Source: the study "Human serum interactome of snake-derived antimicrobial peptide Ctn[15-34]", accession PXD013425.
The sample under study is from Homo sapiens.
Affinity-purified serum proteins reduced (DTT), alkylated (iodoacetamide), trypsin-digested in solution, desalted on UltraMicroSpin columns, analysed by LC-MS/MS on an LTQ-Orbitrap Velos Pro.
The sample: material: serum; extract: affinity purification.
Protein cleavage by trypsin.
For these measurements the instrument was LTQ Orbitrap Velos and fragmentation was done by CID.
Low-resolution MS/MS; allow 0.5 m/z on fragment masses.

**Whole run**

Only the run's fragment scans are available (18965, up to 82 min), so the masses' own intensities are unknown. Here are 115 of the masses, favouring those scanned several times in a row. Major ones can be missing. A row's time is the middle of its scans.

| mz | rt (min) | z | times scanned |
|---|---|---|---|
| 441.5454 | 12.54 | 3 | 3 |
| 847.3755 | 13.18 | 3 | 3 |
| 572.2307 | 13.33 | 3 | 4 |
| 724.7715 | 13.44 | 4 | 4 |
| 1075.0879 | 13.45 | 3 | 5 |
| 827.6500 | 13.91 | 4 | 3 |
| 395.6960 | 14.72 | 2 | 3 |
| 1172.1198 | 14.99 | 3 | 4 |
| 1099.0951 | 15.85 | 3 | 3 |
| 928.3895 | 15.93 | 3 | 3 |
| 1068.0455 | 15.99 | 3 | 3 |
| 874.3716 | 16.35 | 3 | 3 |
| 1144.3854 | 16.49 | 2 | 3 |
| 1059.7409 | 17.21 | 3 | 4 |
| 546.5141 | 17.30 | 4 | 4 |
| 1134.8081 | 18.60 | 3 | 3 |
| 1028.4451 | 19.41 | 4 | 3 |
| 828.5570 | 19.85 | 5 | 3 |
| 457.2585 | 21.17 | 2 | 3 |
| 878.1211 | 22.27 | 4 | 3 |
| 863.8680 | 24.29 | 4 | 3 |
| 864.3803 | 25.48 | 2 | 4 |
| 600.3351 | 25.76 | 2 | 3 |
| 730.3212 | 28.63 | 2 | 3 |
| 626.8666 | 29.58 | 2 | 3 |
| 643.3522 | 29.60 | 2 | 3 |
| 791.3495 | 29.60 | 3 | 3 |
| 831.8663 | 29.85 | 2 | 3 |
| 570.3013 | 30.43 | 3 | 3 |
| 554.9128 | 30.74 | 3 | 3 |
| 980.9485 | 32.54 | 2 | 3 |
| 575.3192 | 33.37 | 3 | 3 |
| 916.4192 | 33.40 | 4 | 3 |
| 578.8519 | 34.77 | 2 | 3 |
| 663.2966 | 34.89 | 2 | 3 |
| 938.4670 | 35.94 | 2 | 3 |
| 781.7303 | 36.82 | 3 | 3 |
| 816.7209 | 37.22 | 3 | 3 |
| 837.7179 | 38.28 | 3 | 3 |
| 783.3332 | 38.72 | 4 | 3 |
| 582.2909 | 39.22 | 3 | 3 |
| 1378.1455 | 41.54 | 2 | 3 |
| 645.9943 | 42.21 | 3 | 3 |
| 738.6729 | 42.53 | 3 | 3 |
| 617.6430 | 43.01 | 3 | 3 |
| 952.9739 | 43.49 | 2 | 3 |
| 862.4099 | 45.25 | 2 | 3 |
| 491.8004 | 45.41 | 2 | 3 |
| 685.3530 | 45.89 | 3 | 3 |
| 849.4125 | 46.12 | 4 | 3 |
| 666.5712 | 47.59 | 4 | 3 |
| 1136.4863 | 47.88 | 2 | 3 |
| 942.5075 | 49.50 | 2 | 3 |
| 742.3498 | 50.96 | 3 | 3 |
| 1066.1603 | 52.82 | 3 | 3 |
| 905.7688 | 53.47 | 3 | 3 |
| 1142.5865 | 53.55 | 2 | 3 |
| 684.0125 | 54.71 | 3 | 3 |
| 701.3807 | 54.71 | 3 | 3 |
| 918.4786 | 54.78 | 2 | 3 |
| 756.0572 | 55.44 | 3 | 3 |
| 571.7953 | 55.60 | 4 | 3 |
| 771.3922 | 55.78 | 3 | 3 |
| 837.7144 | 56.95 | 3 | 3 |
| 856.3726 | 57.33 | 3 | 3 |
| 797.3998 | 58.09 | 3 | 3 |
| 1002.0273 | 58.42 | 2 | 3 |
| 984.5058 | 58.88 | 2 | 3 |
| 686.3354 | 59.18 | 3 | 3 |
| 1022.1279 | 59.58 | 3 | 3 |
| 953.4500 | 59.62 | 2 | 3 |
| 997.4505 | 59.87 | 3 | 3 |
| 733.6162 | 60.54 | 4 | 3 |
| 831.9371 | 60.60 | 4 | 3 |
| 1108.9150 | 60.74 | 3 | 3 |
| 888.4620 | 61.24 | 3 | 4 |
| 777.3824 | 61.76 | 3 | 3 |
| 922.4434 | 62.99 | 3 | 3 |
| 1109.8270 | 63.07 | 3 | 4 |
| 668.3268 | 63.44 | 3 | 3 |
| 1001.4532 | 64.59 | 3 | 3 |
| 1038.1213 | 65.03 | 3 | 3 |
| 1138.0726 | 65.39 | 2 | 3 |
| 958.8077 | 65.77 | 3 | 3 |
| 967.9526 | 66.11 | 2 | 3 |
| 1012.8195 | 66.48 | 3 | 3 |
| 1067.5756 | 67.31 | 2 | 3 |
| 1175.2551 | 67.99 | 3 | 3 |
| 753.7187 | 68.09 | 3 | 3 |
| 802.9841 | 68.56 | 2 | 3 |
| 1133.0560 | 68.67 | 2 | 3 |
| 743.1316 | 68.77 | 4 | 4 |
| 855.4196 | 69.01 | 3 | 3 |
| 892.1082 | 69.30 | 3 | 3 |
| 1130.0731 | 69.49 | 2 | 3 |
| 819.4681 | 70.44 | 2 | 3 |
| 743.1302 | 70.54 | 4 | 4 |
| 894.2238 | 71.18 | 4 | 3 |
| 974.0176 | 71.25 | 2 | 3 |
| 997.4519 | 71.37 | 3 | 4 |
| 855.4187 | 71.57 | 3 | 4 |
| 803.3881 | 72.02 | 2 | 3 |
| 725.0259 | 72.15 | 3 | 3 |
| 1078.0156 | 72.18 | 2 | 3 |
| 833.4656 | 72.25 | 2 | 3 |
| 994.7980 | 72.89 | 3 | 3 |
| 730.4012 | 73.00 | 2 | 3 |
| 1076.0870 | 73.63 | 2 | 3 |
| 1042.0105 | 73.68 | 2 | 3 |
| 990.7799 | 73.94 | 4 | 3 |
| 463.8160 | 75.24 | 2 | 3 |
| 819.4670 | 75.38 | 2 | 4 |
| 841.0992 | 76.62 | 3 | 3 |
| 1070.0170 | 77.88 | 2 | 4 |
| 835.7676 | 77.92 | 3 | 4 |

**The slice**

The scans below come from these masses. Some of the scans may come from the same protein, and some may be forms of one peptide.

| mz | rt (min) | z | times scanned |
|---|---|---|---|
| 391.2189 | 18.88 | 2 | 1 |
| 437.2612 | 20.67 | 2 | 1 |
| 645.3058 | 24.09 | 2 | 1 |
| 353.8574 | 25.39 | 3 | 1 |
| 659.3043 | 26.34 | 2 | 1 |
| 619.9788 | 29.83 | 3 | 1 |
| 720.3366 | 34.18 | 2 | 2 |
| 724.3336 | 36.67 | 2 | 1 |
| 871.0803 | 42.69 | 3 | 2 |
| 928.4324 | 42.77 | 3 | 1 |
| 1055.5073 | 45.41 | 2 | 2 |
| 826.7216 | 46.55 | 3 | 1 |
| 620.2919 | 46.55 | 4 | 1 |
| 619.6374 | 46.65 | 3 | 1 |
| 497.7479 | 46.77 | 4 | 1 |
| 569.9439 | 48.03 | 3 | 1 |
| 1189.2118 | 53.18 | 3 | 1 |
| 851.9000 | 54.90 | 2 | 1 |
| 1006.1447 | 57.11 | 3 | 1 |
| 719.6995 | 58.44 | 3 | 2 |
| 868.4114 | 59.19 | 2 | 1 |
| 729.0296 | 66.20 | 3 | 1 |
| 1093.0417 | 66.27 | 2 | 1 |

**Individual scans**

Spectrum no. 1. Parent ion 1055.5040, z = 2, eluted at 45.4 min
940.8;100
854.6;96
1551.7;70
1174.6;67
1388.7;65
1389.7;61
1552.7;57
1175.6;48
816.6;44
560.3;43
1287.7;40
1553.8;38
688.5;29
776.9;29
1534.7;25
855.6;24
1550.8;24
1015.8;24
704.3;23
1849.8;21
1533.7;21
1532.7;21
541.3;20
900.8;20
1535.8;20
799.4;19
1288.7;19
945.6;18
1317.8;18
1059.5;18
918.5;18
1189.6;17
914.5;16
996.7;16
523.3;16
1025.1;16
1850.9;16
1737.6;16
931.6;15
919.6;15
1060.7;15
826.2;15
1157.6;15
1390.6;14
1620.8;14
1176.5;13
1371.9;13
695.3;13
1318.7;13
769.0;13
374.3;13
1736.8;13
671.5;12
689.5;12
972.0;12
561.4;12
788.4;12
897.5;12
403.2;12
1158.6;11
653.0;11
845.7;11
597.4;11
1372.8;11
Best match: TEGDGVYTLNN[Deamidated]EKQWINK
Match confidence: 0.50
Competing matches: TEGDGVYTLN[Deamidated]NEKQWINK, probability 0.45
Fragment matches, taking the likeliest candidate:
y16++ 940.8
y14++ 854.6
y12 1551.7
y9 1174.6
y11 1388.7
y11 isotope 1389.7
y12 isotope 1552.7
y9 isotope 1175.6
y6 816.6
y4 560.3
y10 1287.7
y5 688.5
y12-NH3 1534.7
b14 1550.8
b7-H2O 704.3
b16 1849.8
b14-H2O 1532.7
b6-H2O 541.3
y12-NH3 isotope 1535.8
y6-NH3 799.4
y10 isotope 1288.7
y7 945.6
b9-H2O 918.5
b16 isotope 1850.9
b15 isotope 1737.6
y13++ 826.2
y9-NH3 1157.6
y3 374.3
b15 1736.8
y5 isotope 689.5
y4 isotope 561.4
b4 403.2
y9-NH3 isotope 1158.6

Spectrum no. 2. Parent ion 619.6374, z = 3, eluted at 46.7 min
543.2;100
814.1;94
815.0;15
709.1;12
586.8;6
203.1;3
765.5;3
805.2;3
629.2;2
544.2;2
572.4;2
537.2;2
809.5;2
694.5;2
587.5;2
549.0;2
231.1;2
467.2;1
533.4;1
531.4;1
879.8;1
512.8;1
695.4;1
Best match: VMPIC[Carbamidomethyl]LPSKDYAEVGR and a sodium ion in place of a proton (+21.982 Da), position not fixed by the fragments
Match confidence: 0.90
Fragment matches:
y14+++ 543.2
y14++ 814.1
y12++ 709.1
y15+++ 586.8
a2 203.1
y13++ 765.5
y11++ 629.2
y10++ 572.4

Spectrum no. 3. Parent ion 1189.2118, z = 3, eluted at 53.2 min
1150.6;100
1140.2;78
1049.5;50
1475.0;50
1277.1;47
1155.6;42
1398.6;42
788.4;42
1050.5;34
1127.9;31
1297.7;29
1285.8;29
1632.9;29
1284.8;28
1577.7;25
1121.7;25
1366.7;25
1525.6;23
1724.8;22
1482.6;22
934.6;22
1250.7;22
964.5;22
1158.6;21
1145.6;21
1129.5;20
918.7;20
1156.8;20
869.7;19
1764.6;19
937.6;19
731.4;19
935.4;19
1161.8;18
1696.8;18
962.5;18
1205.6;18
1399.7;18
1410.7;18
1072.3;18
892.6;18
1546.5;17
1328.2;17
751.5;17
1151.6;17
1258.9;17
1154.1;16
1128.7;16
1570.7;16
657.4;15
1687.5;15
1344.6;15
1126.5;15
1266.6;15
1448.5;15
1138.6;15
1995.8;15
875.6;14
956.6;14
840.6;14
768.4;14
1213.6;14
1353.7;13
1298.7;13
Best match: ADIGC[Carbamidomethyl]TPGSGKDYAGVFS[Formyl]DAGLTFTSSSGQQTAQR
Match confidence: 0.20
Competing matches: ADIGC[Carbamidomethyl]TPGS[Formyl]GKDYAGVFSDAGLTFTSSSGQQTAQR, probability 0.15
Fragment matches, taking the likeliest candidate:
y11 1150.6
y10 1049.5
y29++ 1475.0
y13 1398.6
y7 788.4
y10 isotope 1050.5
y12 1297.7
y30++ 1525.6
b30++ 1482.6
y6 731.4
b17 1696.8
y9 962.5
y13 isotope 1399.7
b31++ 1546.5
y11 isotope 1151.6
y8 875.6
y12 isotope 1298.7

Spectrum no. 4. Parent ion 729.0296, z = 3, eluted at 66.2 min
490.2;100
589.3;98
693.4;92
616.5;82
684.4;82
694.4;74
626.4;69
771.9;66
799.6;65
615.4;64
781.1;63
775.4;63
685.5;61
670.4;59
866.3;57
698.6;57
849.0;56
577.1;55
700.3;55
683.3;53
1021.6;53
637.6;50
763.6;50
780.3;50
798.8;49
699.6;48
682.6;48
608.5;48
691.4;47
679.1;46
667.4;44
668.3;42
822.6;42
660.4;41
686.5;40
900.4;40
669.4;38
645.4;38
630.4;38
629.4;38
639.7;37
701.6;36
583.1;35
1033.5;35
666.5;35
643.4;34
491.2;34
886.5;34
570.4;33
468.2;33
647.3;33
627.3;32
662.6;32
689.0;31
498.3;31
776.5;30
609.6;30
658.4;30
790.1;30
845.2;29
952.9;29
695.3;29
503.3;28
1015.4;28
Best match: ILLQGTPVAQMT[Formyl]EDAVDAER
Match confidence: 0.40
Fragment matches:
y4 490.2
y5 589.3
b6 626.4
y7 775.4
b11++ 577.1
b10 1021.6
b14++ 763.6
y14++ 780.3
b15++ 798.8
y12++ 682.6
b8 822.6
y6 660.4
y9 1033.5
y4 isotope 491.2
b4 468.2
b6 isotope 627.3
y7 isotope 776.5
b15-H2O++ 790.1
y9-H2O 1015.4

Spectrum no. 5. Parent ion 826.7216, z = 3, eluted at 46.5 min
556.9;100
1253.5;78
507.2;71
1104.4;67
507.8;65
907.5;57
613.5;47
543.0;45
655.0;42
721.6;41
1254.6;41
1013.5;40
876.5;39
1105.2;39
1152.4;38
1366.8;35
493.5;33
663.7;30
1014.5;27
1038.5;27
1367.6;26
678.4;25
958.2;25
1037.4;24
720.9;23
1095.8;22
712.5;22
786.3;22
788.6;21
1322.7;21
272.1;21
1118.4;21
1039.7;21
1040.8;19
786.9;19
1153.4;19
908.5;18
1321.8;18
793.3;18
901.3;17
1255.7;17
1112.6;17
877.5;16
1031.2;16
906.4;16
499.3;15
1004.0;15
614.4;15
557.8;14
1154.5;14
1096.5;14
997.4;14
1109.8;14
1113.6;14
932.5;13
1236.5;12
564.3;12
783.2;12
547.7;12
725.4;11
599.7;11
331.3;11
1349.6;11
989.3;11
Best match: DQTIRFDHVITNMNN[Deamidated]NYEPR
Match confidence: 0.75
Competing matches: DQTIRFDHVITN[Deamidated]MNNNYEPR, probability 0.10; DQTIRFDHVITNMNNN[Deamidated]YEPR, probability 0.05; DQTIRFDHVITNMN[Deamidated]NNYEPR, probability 0.05
Fragment matches, taking the likeliest candidate:
b9++ 556.9
y10 1253.5
b8++ 507.2
b18++ 1104.4
y7 907.5
b10++ 613.5
b11-H2O++ 655.0
y10 isotope 1254.6
b8 1013.5
b7 876.5
y9 1152.4
y11 1366.8
b8 isotope 1014.5
y8 1038.5
y11 isotope 1367.6
y5 678.4
b16++ 958.2
b12++ 720.9
y19+++ 788.6
y2 272.1
y18++ 1118.4
y9 isotope 1153.4
y7 isotope 908.5
y6 793.3
b15++ 901.3
b9 1112.6
b7 isotope 877.5
b9 isotope 1113.6
y4 564.3

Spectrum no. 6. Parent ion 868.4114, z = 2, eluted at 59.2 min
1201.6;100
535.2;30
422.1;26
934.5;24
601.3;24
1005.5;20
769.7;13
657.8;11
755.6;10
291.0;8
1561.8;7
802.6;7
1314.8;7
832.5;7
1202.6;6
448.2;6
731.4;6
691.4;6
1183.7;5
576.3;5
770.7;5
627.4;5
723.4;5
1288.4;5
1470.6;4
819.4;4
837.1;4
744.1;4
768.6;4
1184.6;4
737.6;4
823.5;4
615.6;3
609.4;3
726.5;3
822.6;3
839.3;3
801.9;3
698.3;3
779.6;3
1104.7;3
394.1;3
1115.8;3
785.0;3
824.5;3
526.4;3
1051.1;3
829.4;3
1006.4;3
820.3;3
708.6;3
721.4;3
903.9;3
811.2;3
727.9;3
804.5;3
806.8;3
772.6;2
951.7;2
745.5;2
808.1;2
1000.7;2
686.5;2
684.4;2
Best match: [Formyl]-YVMLPVADQDQC[Carbamidomethyl]IR
Match confidence: 0.85
Fragment matches:
y10 1201.6
b4 535.2
b3 422.1
y7 934.5
y10++ 601.3
y8 1005.5
y11++ 657.8
b2 291.0
b13 1561.8
y11 1314.8
y10 isotope 1202.6
y3 448.2
b6 731.4
y5 691.4
y4 576.3
y12++ 723.4
y6 819.4
y9 1104.7
y8 isotope 1006.4
y6 isotope 820.3

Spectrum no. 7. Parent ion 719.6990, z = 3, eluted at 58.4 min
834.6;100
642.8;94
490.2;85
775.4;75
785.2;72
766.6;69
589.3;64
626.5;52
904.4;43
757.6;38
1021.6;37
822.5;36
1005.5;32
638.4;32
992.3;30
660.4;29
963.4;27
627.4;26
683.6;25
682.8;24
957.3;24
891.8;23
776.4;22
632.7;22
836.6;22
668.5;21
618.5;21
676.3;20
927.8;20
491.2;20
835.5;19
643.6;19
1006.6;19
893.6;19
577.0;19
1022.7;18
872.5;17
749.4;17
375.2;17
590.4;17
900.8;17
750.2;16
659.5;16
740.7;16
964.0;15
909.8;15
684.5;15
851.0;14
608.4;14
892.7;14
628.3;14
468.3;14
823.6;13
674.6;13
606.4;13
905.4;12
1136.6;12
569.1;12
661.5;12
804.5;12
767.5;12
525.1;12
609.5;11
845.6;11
Best match: ILLQGTPVAQMTEDAVDAER
Match confidence: 0.99
Fragment matches:
b16++ 834.6
y4 490.2
y7 775.4
b15++ 785.2
y14++ 766.6
y5 589.3
b6 626.5
y8 904.4
b10 1021.6
b8 822.5
y9 1005.5
b19++ 992.3
y6 660.4
y7 isotope 776.4
y11++ 632.7
y12++ 668.5
b12-H2O++ 618.5
b18++ 927.8
y4 isotope 491.2
y9 isotope 1006.6
b9 893.6
b11++ 577.0
b14++ 749.4
y3 375.2
y5 isotope 590.4
y17++ 909.8
b6-H2O 608.4
b4 468.3
b8 isotope 823.6
y8 isotope 905.4
y10 1136.6
y6 isotope 661.5
y16++ 845.6

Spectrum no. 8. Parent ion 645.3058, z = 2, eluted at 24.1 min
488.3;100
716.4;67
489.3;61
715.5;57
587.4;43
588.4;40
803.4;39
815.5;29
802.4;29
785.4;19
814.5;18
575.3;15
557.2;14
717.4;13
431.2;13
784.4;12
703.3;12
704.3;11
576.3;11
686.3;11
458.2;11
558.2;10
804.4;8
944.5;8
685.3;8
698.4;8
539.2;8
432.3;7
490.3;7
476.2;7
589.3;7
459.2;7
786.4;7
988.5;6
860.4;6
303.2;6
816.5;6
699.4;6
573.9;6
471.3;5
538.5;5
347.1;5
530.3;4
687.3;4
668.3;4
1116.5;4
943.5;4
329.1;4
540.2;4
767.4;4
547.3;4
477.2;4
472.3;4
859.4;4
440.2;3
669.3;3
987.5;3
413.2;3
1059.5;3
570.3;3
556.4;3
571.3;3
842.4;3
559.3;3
Best match: SGSDEVQVGQQR
Match confidence: 0.99
Fragment matches:
y4 488.3
y6 715.5
y5 587.4
b8 802.4
b8-NH3 785.4
y7 814.5
b6 575.3
b6-H2O 557.2
y3 431.2
b8-H2O 784.4
b7 703.3
b7-NH3 686.3
b5-H2O 458.2
b7-H2O 685.3
y6-NH3 698.4
b5 476.2
b8-NH3 isotope 786.4
y2 303.2
y4-NH3 471.3
b4 347.1
b7-NH3 isotope 687.3
y8 943.5
b4-H2O 329.1
a6 547.3
b9 859.4
b10 987.5
y3-H2O 413.2
y5-NH3 570.3
b9-NH3 842.4

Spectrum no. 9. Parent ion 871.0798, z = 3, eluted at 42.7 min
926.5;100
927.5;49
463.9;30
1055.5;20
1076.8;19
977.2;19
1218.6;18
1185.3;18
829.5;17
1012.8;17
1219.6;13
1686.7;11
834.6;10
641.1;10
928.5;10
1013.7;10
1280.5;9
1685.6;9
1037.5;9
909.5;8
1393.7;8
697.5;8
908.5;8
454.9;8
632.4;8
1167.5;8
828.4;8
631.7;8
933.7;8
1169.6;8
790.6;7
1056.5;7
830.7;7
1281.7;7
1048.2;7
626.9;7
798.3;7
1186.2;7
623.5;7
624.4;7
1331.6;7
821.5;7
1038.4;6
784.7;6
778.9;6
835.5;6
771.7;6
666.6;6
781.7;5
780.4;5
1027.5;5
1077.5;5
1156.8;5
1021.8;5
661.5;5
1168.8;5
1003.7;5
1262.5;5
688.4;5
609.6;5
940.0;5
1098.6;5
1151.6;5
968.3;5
Best match: no reliable match

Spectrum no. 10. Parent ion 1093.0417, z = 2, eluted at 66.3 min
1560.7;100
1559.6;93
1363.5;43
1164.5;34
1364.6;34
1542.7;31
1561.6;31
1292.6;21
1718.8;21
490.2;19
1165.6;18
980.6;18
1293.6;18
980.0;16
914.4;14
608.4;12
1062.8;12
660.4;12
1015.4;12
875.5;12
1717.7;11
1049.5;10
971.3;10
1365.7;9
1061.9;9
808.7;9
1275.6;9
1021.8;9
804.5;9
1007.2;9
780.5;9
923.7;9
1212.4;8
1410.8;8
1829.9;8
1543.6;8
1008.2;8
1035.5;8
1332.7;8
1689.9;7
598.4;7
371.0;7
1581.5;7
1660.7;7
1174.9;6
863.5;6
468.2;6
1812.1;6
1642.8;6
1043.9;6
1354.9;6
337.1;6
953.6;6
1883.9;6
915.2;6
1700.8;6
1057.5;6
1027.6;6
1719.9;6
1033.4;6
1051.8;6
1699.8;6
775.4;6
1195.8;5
Against scan 7, the neutral mass is about 27.99 Da heavier. The peaks in common include scan 7's b4, b10, y4, y6 and y7. Shifted by that mass, divided by the ion's charge: scan 7's y9 to 1033.4, y10 to 1164.5, y14++ to 780.5, y17++ to 923.7.
Best match: ILLQGTPVAQMT[Formyl]EDAVDAER
Match confidence: 0.80
Fragment matches:
y14 isotope 1560.7
y14 1559.6
y12 1363.5
y10 1164.5
y12 isotope 1364.6
y14-NH3 1542.7
y11 1292.6
y4 490.2
y10 isotope 1165.6
y11 isotope 1293.6
y18++ 980.0
y17-H2O++ 914.4
b6-H2O 608.4
y6 660.4
y9-H2O 1015.4
b9-H2O 875.5
y16 1717.7
y11-NH3 1275.6
b10 1021.8
b8-H2O 804.5
y14++ 780.5
y17++ 923.7
b13 1410.8
y14-NH3 isotope 1543.6
a6 598.4
y15 1660.7
b4 468.2
y15-H2O 1642.8
y19-H2O++ 1027.6
y9 1033.4
y16-H2O 1699.8
y7 775.4

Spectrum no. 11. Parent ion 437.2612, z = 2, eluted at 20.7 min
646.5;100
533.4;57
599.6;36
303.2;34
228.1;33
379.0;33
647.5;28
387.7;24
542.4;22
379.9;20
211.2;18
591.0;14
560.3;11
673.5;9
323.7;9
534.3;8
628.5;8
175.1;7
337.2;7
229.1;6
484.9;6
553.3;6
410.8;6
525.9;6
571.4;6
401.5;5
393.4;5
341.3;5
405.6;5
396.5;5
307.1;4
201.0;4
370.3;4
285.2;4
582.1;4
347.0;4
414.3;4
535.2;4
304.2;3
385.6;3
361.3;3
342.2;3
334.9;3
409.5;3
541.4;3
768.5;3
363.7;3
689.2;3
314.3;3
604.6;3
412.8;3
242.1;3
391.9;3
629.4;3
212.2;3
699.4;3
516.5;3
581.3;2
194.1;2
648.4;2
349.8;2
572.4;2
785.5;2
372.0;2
Best match: VQLTEKR
Match confidence: 0.98
Fragment matches:
y5 646.5
y4 533.4
y2 303.2
b2 228.1
y5 isotope 647.5
y6++ 387.7
b2-NH3 211.2
y5++ 323.7
y4 isotope 534.3
y1 175.1
b5-H2O 553.3
b5 571.4
b3 341.3
y2-H2O 285.2
b6 699.4
b5 isotope 572.4

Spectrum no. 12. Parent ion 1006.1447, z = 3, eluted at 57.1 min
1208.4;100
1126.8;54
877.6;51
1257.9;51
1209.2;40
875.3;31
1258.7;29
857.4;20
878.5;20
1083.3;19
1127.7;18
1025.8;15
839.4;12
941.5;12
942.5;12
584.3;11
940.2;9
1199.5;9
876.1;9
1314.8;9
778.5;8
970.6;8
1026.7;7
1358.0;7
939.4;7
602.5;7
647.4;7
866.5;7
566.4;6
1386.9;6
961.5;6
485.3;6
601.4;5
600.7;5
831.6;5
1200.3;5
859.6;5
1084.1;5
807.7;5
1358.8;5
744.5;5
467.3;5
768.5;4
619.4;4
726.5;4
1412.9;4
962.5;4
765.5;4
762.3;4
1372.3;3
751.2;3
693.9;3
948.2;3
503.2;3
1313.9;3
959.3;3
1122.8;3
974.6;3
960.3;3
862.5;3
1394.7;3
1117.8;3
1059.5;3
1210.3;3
Best match: SSQSLVYSDGNTYLN[Deamidated]WFQQRPGQSPR
Match confidence: 0.45
Competing matches: SSQSLVYSDGN[Deamidated]TYLNWFQQRPGQSPR, probability 0.35
Fragment matches, taking the likeliest candidate:
y20++ 1208.4
y19++ 1126.8
y21++ 1257.9
y18++ 1083.3
y17++ 1025.8
b6-H2O 584.3
y15++ 940.2
y20-H2O++ or y20-NH3++ 1199.5
b6 602.5
y11 1386.9
b5-H2O 485.3
b7 765.5
b5 503.2

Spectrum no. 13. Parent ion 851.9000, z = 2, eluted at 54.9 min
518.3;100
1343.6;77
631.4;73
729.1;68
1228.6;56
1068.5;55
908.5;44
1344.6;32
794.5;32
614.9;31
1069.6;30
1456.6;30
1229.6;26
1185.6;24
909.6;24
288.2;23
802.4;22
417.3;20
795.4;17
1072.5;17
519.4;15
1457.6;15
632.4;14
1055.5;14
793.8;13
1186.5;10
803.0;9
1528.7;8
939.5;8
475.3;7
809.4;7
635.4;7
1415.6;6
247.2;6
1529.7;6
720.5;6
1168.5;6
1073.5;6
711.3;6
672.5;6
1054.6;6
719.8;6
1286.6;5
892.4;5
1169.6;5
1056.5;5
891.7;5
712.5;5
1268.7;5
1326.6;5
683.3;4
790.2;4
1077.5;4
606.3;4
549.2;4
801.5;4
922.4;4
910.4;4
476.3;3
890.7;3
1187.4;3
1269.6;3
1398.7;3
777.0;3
Best match: VFLDC[Carbamidomethyl]C[Carbamidomethyl]NYITELR
Match confidence: 0.99
Fragment matches:
y4 518.3
y10 1343.6
y5 631.4
y11++ 729.1
y9 1228.6
y8 1068.5
y7 908.5
y10 isotope 1344.6
y6 794.5
y9++ 614.9
y8 isotope 1069.6
y11 1456.6
y9 isotope 1229.6
b9 1185.6
y7 isotope 909.6
y2 288.2
y12++ 802.4
y3 417.3
b8 1072.5
y4 isotope 519.4
y11 isotope 1457.6
y5 isotope 632.4
b8-NH3 1055.5
b9 isotope 1186.5
b12 1528.7
b4 475.3
b5 635.4
b11 1415.6
b2 247.2
b12 isotope 1529.7
b9-NH3 1168.5
b8 isotope 1073.5
y10++ 672.5
b8-H2O 1054.6
b10 1286.6
b7-NH3 892.4
b9-NH3 isotope 1169.6
b8-NH3 isotope 1056.5
b10-H2O 1268.7
y10-NH3 1326.6
b11-NH3 1398.7

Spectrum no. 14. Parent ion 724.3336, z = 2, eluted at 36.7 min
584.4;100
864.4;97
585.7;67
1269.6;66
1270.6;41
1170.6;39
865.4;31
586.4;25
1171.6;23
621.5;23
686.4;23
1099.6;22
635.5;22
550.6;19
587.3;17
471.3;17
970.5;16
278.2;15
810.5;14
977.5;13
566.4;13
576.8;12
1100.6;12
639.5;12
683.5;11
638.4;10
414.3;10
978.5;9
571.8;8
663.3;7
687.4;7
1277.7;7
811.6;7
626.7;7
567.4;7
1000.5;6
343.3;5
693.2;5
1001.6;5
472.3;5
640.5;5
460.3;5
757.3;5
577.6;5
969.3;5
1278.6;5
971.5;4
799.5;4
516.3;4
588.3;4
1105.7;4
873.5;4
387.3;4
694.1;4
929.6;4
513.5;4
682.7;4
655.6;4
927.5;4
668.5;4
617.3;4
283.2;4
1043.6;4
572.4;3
Best match: AVGDKLPEC[Carbamidomethyl]EAVC[Carbamidomethyl]
Match confidence: 0.99
Fragment matches:
b6 584.4
y7 864.4
b12 1269.6
b12 isotope 1270.6
b11 1170.6
y7 isotope 865.4
b11 isotope 1171.6
b10 1099.6
b12++ 635.5
b10++ 550.6
b5 471.3
b9 970.5
y2 278.2
b8 810.5
y8 977.5
b6-H2O 566.4
b10 isotope 1100.6
y11++ 639.5
y5 638.4
y8 isotope 978.5
y11 1277.7
b8 isotope 811.6
b4 343.3
b5 isotope 472.3
y4-H2O 460.3
y11 isotope 1278.6
b9 isotope 971.5
y9 1105.7

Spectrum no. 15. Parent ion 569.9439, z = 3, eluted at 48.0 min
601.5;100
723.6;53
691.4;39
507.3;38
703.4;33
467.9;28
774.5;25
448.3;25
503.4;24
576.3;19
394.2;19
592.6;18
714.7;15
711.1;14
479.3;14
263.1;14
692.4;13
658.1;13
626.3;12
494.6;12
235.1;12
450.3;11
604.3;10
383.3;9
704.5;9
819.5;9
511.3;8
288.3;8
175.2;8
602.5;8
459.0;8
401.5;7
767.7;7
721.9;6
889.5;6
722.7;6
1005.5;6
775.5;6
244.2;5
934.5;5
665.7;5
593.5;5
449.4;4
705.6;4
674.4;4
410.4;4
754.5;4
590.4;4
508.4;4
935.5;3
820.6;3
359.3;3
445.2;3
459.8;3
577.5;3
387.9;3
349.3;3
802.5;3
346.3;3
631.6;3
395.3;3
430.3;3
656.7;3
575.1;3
Relative to scan 6, the neutral mass is about 28.00 Da lighter. Shared peaks include that scan's y4, y5, y6, y7, y8, y10++, y11++ and y12++. Shifted by that mass: that scan's b2 to 263.1, b3 to 394.2, b4 to 507.3, b6 to 703.4.
Best match: YVMLPVADQDQC[Carbamidomethyl]IR
Match confidence: 0.99
Fragment matches:
y10++ 601.5
y12++ 723.6
y5 691.4
b4 507.3
b6 703.4
y7++ 467.9
b7 774.5
y3 448.3
y8++ 503.4
y4 576.3
b3 394.2
y10-H2O++ 592.6
b12++ 711.1
a4 479.3
b2 263.1
y5 isotope 692.4
y11++ 658.1
a2 235.1
b5 604.3
b6 isotope 704.5
y6 819.5
y2 288.3
y1 175.2
b8 889.5
y8 1005.5
b7 isotope 775.5
y7 934.5
y3 isotope 449.4
y5-NH3 674.4
b4 isotope 508.4
y7 isotope 935.5
y6 isotope 820.6
y4 isotope 577.5
b7++ 387.9
y6-NH3 802.5
y5++ 346.3
b3 isotope 395.3
y3-H2O 430.3

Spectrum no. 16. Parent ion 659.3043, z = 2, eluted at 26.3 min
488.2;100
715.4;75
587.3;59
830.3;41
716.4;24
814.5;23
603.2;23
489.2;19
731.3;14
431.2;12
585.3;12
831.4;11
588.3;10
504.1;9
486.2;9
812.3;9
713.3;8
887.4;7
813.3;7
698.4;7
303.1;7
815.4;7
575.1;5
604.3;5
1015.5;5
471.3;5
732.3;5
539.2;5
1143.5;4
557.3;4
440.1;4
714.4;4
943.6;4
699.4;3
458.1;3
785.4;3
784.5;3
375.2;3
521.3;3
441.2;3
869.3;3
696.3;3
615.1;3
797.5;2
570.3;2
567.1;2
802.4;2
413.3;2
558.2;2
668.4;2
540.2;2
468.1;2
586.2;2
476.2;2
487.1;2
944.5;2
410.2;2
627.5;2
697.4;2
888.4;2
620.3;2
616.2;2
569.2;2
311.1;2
Best match: [Formyl]-SGSDEVQVGQQR
Match confidence: 0.35
Competing matches: SGS[Formyl]DEVQVGQQR, probability 0.30; S[Formyl]GSDEVQVGQQR, probability 0.20
Fragment matches, taking the likeliest candidate:
y4 488.2
y6 715.4
y5 587.3
b8 830.3
y6 isotope 716.4
y7 814.5
b6 603.2
y4 isotope 489.2
b7 731.3
y3 431.2
b6-H2O 585.3
b8 isotope 831.4
y5 isotope 588.3
b5 504.1
b5-H2O 486.2
b8-H2O 812.3
b7-H2O 713.3
b9 887.4
y6-NH3 698.4
y2 303.1
y7 isotope 815.4
b6 isotope 604.3
b10 1015.5
y4-NH3 471.3
b7 isotope 732.3
b11 1143.5
y8 943.6
y6-NH3 isotope 699.4
b4 375.2
b9-H2O 869.3
y5-NH3 570.3
a8 802.4
y3-H2O 413.3
b6-H2O isotope 586.2
a5 476.2
b5-H2O isotope 487.1
y8 isotope 944.5
b9 isotope 888.4

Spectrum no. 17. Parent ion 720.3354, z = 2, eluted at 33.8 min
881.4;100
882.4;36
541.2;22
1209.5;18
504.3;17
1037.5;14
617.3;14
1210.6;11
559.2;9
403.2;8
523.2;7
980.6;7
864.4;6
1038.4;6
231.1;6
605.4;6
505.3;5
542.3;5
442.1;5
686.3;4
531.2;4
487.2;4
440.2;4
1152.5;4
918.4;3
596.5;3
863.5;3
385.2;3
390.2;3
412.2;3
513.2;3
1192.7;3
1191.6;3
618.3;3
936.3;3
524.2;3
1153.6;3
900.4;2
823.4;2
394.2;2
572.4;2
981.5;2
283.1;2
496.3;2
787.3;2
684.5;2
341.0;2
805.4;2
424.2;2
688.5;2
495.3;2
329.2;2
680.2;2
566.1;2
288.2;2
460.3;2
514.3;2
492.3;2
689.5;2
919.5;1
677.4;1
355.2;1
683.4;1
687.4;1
Best match: TEGDGVYTLNNEK
Match confidence: 0.99
Fragment matches:
y7 881.4
y7 isotope 882.4
b6-H2O 541.2
y11 1209.5
y4 504.3
y9 1037.5
y5 617.3
y11 isotope 1210.6
b6 559.2
b4 403.2
y8 980.6
y7-NH3 864.4
y9 isotope 1038.4
b2 231.1
y11++ 605.4
y4 isotope 505.3
b6-H2O isotope 542.3
b5-H2O 442.1
a6 531.2
y4-NH3 487.2
y10 1152.5
b9-H2O 918.4
y7-H2O 863.5
b4-H2O 385.2
y3 390.2
y11-H2O 1191.6
y5 isotope 618.3
b9 936.3
y10 isotope 1153.6
b8 823.4
y8 isotope 981.5
b8-H2O 805.4
b9-H2O isotope 919.5

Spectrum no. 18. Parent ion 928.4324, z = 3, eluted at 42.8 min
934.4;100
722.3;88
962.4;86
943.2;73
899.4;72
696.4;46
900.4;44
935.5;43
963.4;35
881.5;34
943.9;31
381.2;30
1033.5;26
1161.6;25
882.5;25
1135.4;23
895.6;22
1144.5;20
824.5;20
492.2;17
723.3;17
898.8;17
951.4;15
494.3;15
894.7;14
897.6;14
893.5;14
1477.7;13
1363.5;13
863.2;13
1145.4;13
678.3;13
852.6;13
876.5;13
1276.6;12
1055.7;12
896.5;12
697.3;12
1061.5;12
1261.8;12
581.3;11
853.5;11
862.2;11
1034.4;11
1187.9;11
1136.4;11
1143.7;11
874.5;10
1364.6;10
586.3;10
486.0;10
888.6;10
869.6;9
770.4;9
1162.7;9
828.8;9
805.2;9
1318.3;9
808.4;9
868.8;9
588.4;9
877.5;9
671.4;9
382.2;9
Best match: EGVQKEDIPPADLS[Formyl]DQVPDTESETR
Match confidence: 0.35
Fragment matches:
y8 934.4
y6 722.3
y17++ 943.2
b8 899.4
y12++ 696.4
b8 isotope 900.4
y8 isotope 935.5
b8-H2O 881.5
y9 1033.5
y10 1161.6
y10-NH3 1144.5
y4 492.2
y6 isotope 723.3
y16++ 894.7
y10-NH3 isotope 1145.4
y11 1276.6
y10++ 581.3
y9 isotope 1034.4
y10 isotope 1162.7
b6 671.4

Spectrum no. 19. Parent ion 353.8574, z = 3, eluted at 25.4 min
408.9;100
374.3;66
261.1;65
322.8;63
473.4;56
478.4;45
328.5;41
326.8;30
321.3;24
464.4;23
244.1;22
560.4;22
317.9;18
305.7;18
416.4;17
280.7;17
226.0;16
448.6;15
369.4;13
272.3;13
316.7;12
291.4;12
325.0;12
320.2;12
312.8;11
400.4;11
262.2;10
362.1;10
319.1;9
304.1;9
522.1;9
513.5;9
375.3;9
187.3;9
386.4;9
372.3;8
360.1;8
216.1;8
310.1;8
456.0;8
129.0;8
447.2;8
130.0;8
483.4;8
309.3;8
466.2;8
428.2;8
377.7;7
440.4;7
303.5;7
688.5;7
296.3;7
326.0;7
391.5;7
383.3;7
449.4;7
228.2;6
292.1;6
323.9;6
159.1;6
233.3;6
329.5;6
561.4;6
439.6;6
Best match: NEKQWINK
Match confidence: 0.99
Fragment matches:
y6++ 408.9
y3 374.3
y2 261.1
y7++ 473.4
b2 244.1
y4 560.4
y4++ 280.7
b2-H2O 226.0
b6++ 400.4
y3 isotope 375.3
b3 372.3
a2 216.1
y5 688.5
W immonium 159.1
y4 isotope 561.4

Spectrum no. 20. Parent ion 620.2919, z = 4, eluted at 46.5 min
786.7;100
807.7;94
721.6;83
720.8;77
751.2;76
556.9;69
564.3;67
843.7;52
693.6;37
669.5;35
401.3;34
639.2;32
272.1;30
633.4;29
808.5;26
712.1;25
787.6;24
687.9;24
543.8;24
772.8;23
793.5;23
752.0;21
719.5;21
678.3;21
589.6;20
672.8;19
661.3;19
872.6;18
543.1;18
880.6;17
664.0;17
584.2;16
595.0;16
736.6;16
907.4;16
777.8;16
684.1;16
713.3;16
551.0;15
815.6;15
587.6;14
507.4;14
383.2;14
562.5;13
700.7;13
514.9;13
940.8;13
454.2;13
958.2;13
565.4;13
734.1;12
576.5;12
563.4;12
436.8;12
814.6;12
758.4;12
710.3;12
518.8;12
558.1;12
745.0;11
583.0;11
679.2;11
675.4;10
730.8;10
Best match: DQTIRFDHVITNMNNN[Deamidated]YEPR
Match confidence: 0.50
Competing matches: DQTIRFDHVITNMNN[Deamidated]NYEPR, probability 0.30; DQTIRFDHVITNMN[Deamidated]NNYEPR, probability 0.20
Fragment matches, taking the likeliest candidate:
b13++ 786.7
b12++ 720.8
b9++ 556.9
y4 564.3
b14++ 843.7
b17+++ 693.6
y3 401.3
b16+++ 639.2
y2 272.1
y6 793.5
y5-H2O 661.3
b11++ 664.0
y7 907.4
y11++ 684.1
b8++ 507.4
y3-H2O 383.2
b16++ 958.2
y4 isotope 565.4

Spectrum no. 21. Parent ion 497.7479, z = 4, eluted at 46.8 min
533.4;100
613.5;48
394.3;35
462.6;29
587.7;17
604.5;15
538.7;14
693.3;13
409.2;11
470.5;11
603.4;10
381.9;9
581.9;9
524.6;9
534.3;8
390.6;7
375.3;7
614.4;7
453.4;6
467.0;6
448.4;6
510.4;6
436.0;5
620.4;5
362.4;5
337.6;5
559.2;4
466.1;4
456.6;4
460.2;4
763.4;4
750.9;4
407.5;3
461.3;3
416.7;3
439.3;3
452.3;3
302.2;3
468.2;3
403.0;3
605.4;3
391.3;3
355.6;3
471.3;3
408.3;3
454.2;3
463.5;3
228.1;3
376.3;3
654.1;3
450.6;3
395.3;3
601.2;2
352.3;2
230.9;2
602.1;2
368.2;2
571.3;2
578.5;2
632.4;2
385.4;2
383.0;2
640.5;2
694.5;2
Best match: KVFLDC[Carbamidomethyl]C[Carbamidomethyl]N[Deamidated]YITELRR
Match confidence: 0.95
Fragment matches:
y8++ 533.4
y9++ 613.5
y6++ 394.3
b7++ or y10+++ 462.6
y13+++ 587.7
y9-H2O++ 604.5
y12+++ 538.7
y10++ 693.3
y9+++ 409.2
b5 603.4
y8-H2O++ 524.6
b3 375.3
b6 763.4
b2 228.1
b3 isotope 376.3

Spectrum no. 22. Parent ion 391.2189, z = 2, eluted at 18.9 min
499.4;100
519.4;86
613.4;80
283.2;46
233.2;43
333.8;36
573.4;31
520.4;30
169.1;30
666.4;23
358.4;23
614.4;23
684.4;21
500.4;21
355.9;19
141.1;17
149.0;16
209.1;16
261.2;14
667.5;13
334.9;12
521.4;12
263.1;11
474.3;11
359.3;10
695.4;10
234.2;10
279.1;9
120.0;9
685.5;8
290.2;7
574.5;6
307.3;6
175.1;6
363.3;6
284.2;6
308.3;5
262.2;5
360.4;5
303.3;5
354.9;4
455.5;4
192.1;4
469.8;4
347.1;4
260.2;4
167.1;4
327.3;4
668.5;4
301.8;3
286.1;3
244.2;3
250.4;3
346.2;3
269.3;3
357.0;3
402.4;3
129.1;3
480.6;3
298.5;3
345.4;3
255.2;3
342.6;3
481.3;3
Best match: PANPVQR
Match confidence: 0.99
Fragment matches:
y4 499.4
y5 613.4
b3 283.2
b2 169.1
y6-H2O 666.4
y5 isotope 614.4
y6 684.4
y4 isotope 500.4
a2 141.1
y6-H2O isotope 667.5
y6 isotope 685.5
y1 175.1
b4-NH3 363.3
y2 303.3
y3 402.4
a3 255.2

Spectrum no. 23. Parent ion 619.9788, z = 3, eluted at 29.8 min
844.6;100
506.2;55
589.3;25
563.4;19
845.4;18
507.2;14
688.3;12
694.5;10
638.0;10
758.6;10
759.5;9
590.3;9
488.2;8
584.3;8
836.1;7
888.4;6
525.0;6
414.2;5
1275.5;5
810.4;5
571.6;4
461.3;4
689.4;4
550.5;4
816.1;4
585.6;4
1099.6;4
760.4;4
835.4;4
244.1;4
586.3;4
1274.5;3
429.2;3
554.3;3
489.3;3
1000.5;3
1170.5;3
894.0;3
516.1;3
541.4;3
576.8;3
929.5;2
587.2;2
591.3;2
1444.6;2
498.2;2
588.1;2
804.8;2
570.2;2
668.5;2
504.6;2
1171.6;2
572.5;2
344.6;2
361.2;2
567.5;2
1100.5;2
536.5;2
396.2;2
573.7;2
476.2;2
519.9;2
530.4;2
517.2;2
Against scan 14, the neutral mass is about 410.26 Da heavier. Shared peaks include that scan's b6, b8, b10, b10++ and b11. Shifted by that mass, divided by the ion's charge: that scan's y2 to 688.3 (y6 here), y7 to 1274.5 (y11 here), y11++ to 844.6 (y15++ here).
Best match: AVGDKLPEC[Carbamidomethyl]EAVC[Carbamidomethyl]GKPK
Match confidence: 0.99
Fragment matches:
y15++ 844.6
y13+++ 506.2
y5 589.3
y15+++ 563.4
y6 688.3
y12++ 694.5
y11++ 638.0
y13++ 758.6
y5 isotope 590.3
b6 584.3
y8 888.4
y9++ 525.0
b8 810.4
y6 isotope 689.4
b10++ 550.5
y14++ 816.1
b10 1099.6
y15-H2O++ 835.4
y2 244.1
y11 1274.5
y4 429.2
b11 1170.5
y16++ 894.0
b10-H2O++ 541.4
b11-H2O++ 576.8
b11 isotope 1171.6
b10 isotope 1100.5

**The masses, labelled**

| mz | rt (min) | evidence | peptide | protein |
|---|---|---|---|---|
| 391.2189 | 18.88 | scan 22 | PANPVQR | HP (or a close relative) |
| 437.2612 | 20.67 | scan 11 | VQLTEKR | C3 |
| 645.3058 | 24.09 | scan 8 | SGSDEVQVGQQR | C3 |
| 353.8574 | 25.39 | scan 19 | NEKQWINK | HP |
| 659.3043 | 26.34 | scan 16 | [Formyl]-SGSDEVQVGQQR (site uncertain) | C3 |
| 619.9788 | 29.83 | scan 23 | AVGDKLPEC[Carbamidomethyl]EAVC[Carbamidomethyl]GKPK | HP (or a close relative) |
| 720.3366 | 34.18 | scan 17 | TEGDGVYTLNNEK | HP |
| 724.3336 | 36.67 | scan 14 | AVGDKLPEC[Carbamidomethyl]EAVC[Carbamidomethyl] | HP (or a close relative) |
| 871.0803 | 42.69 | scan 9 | unlabelled | - |
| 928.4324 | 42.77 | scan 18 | EGVQKEDIPPADLS[Formyl]DQVPDTESETR (only a guess) | C3, if the peptide is right |
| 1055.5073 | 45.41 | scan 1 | TEGDGVYTLNN[Deamidated]EKQWINK (site uncertain) | HP |
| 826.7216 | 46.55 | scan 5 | DQTIRFDHVITNMNN[Deamidated]NYEPR (site uncertain) | C1QB |
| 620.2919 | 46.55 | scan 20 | DQTIRFDHVITNMNNN[Deamidated]YEPR (site uncertain) | C1QB |
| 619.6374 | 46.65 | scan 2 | VMPIC[Carbamidomethyl]LPSKDYAEVGR, carrying a sodium ion in place of a proton (+21.982 Da) at an undetermined site | HP |
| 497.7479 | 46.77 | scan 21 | KVFLDC[Carbamidomethyl]C[Carbamidomethyl]N[Deamidated]YITELRR | C3 |
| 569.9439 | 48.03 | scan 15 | YVMLPVADQDQC[Carbamidomethyl]IR | HP |
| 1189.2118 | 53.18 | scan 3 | ADIGC[Carbamidomethyl]TPGSGKDYAGVFS[Formyl]DAGLTFTSSSGQQTAQR (only a guess) | C3, if the peptide is right |
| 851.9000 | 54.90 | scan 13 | VFLDC[Carbamidomethyl]C[Carbamidomethyl]NYITELR | C3 |
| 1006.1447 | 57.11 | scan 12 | SSQSLVYSDGNTYLN[Deamidated]WFQQRPGQSPR (only a guess) | IGKV2-30 (or a close relative), if the peptide is right |
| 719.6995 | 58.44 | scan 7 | ILLQGTPVAQMTEDAVDAER | C3 |
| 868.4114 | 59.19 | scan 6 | [Formyl]-YVMLPVADQDQC[Carbamidomethyl]IR | HP |
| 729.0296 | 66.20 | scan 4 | ILLQGTPVAQMT[Formyl]EDAVDAER (only a guess) | C3, if the peptide is right |
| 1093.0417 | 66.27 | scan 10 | ILLQGTPVAQMT[Formyl]EDAVDAER (uncertain) | C3, if the peptide is right |

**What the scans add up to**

- Scans 1, 2, 6, 14, 15, 17, 19, 22 and 23: 8 peptides of Haptoglobin (HP, P00738). These scans cover residues 119-153, 155-161, 262-277 and 298-311 of its 406 residues. 3 of the peptides could also come from a close relative.
- Scans 7, 8, 11, 13, 16 and 21: 5 peptides of Complement C3 (C3, P01024). These scans cover residues 673-679, 722-736, 980-999 and 1571-1582 of its 1663 residues. Scans 3, 4, 10 and 18 may belong here too.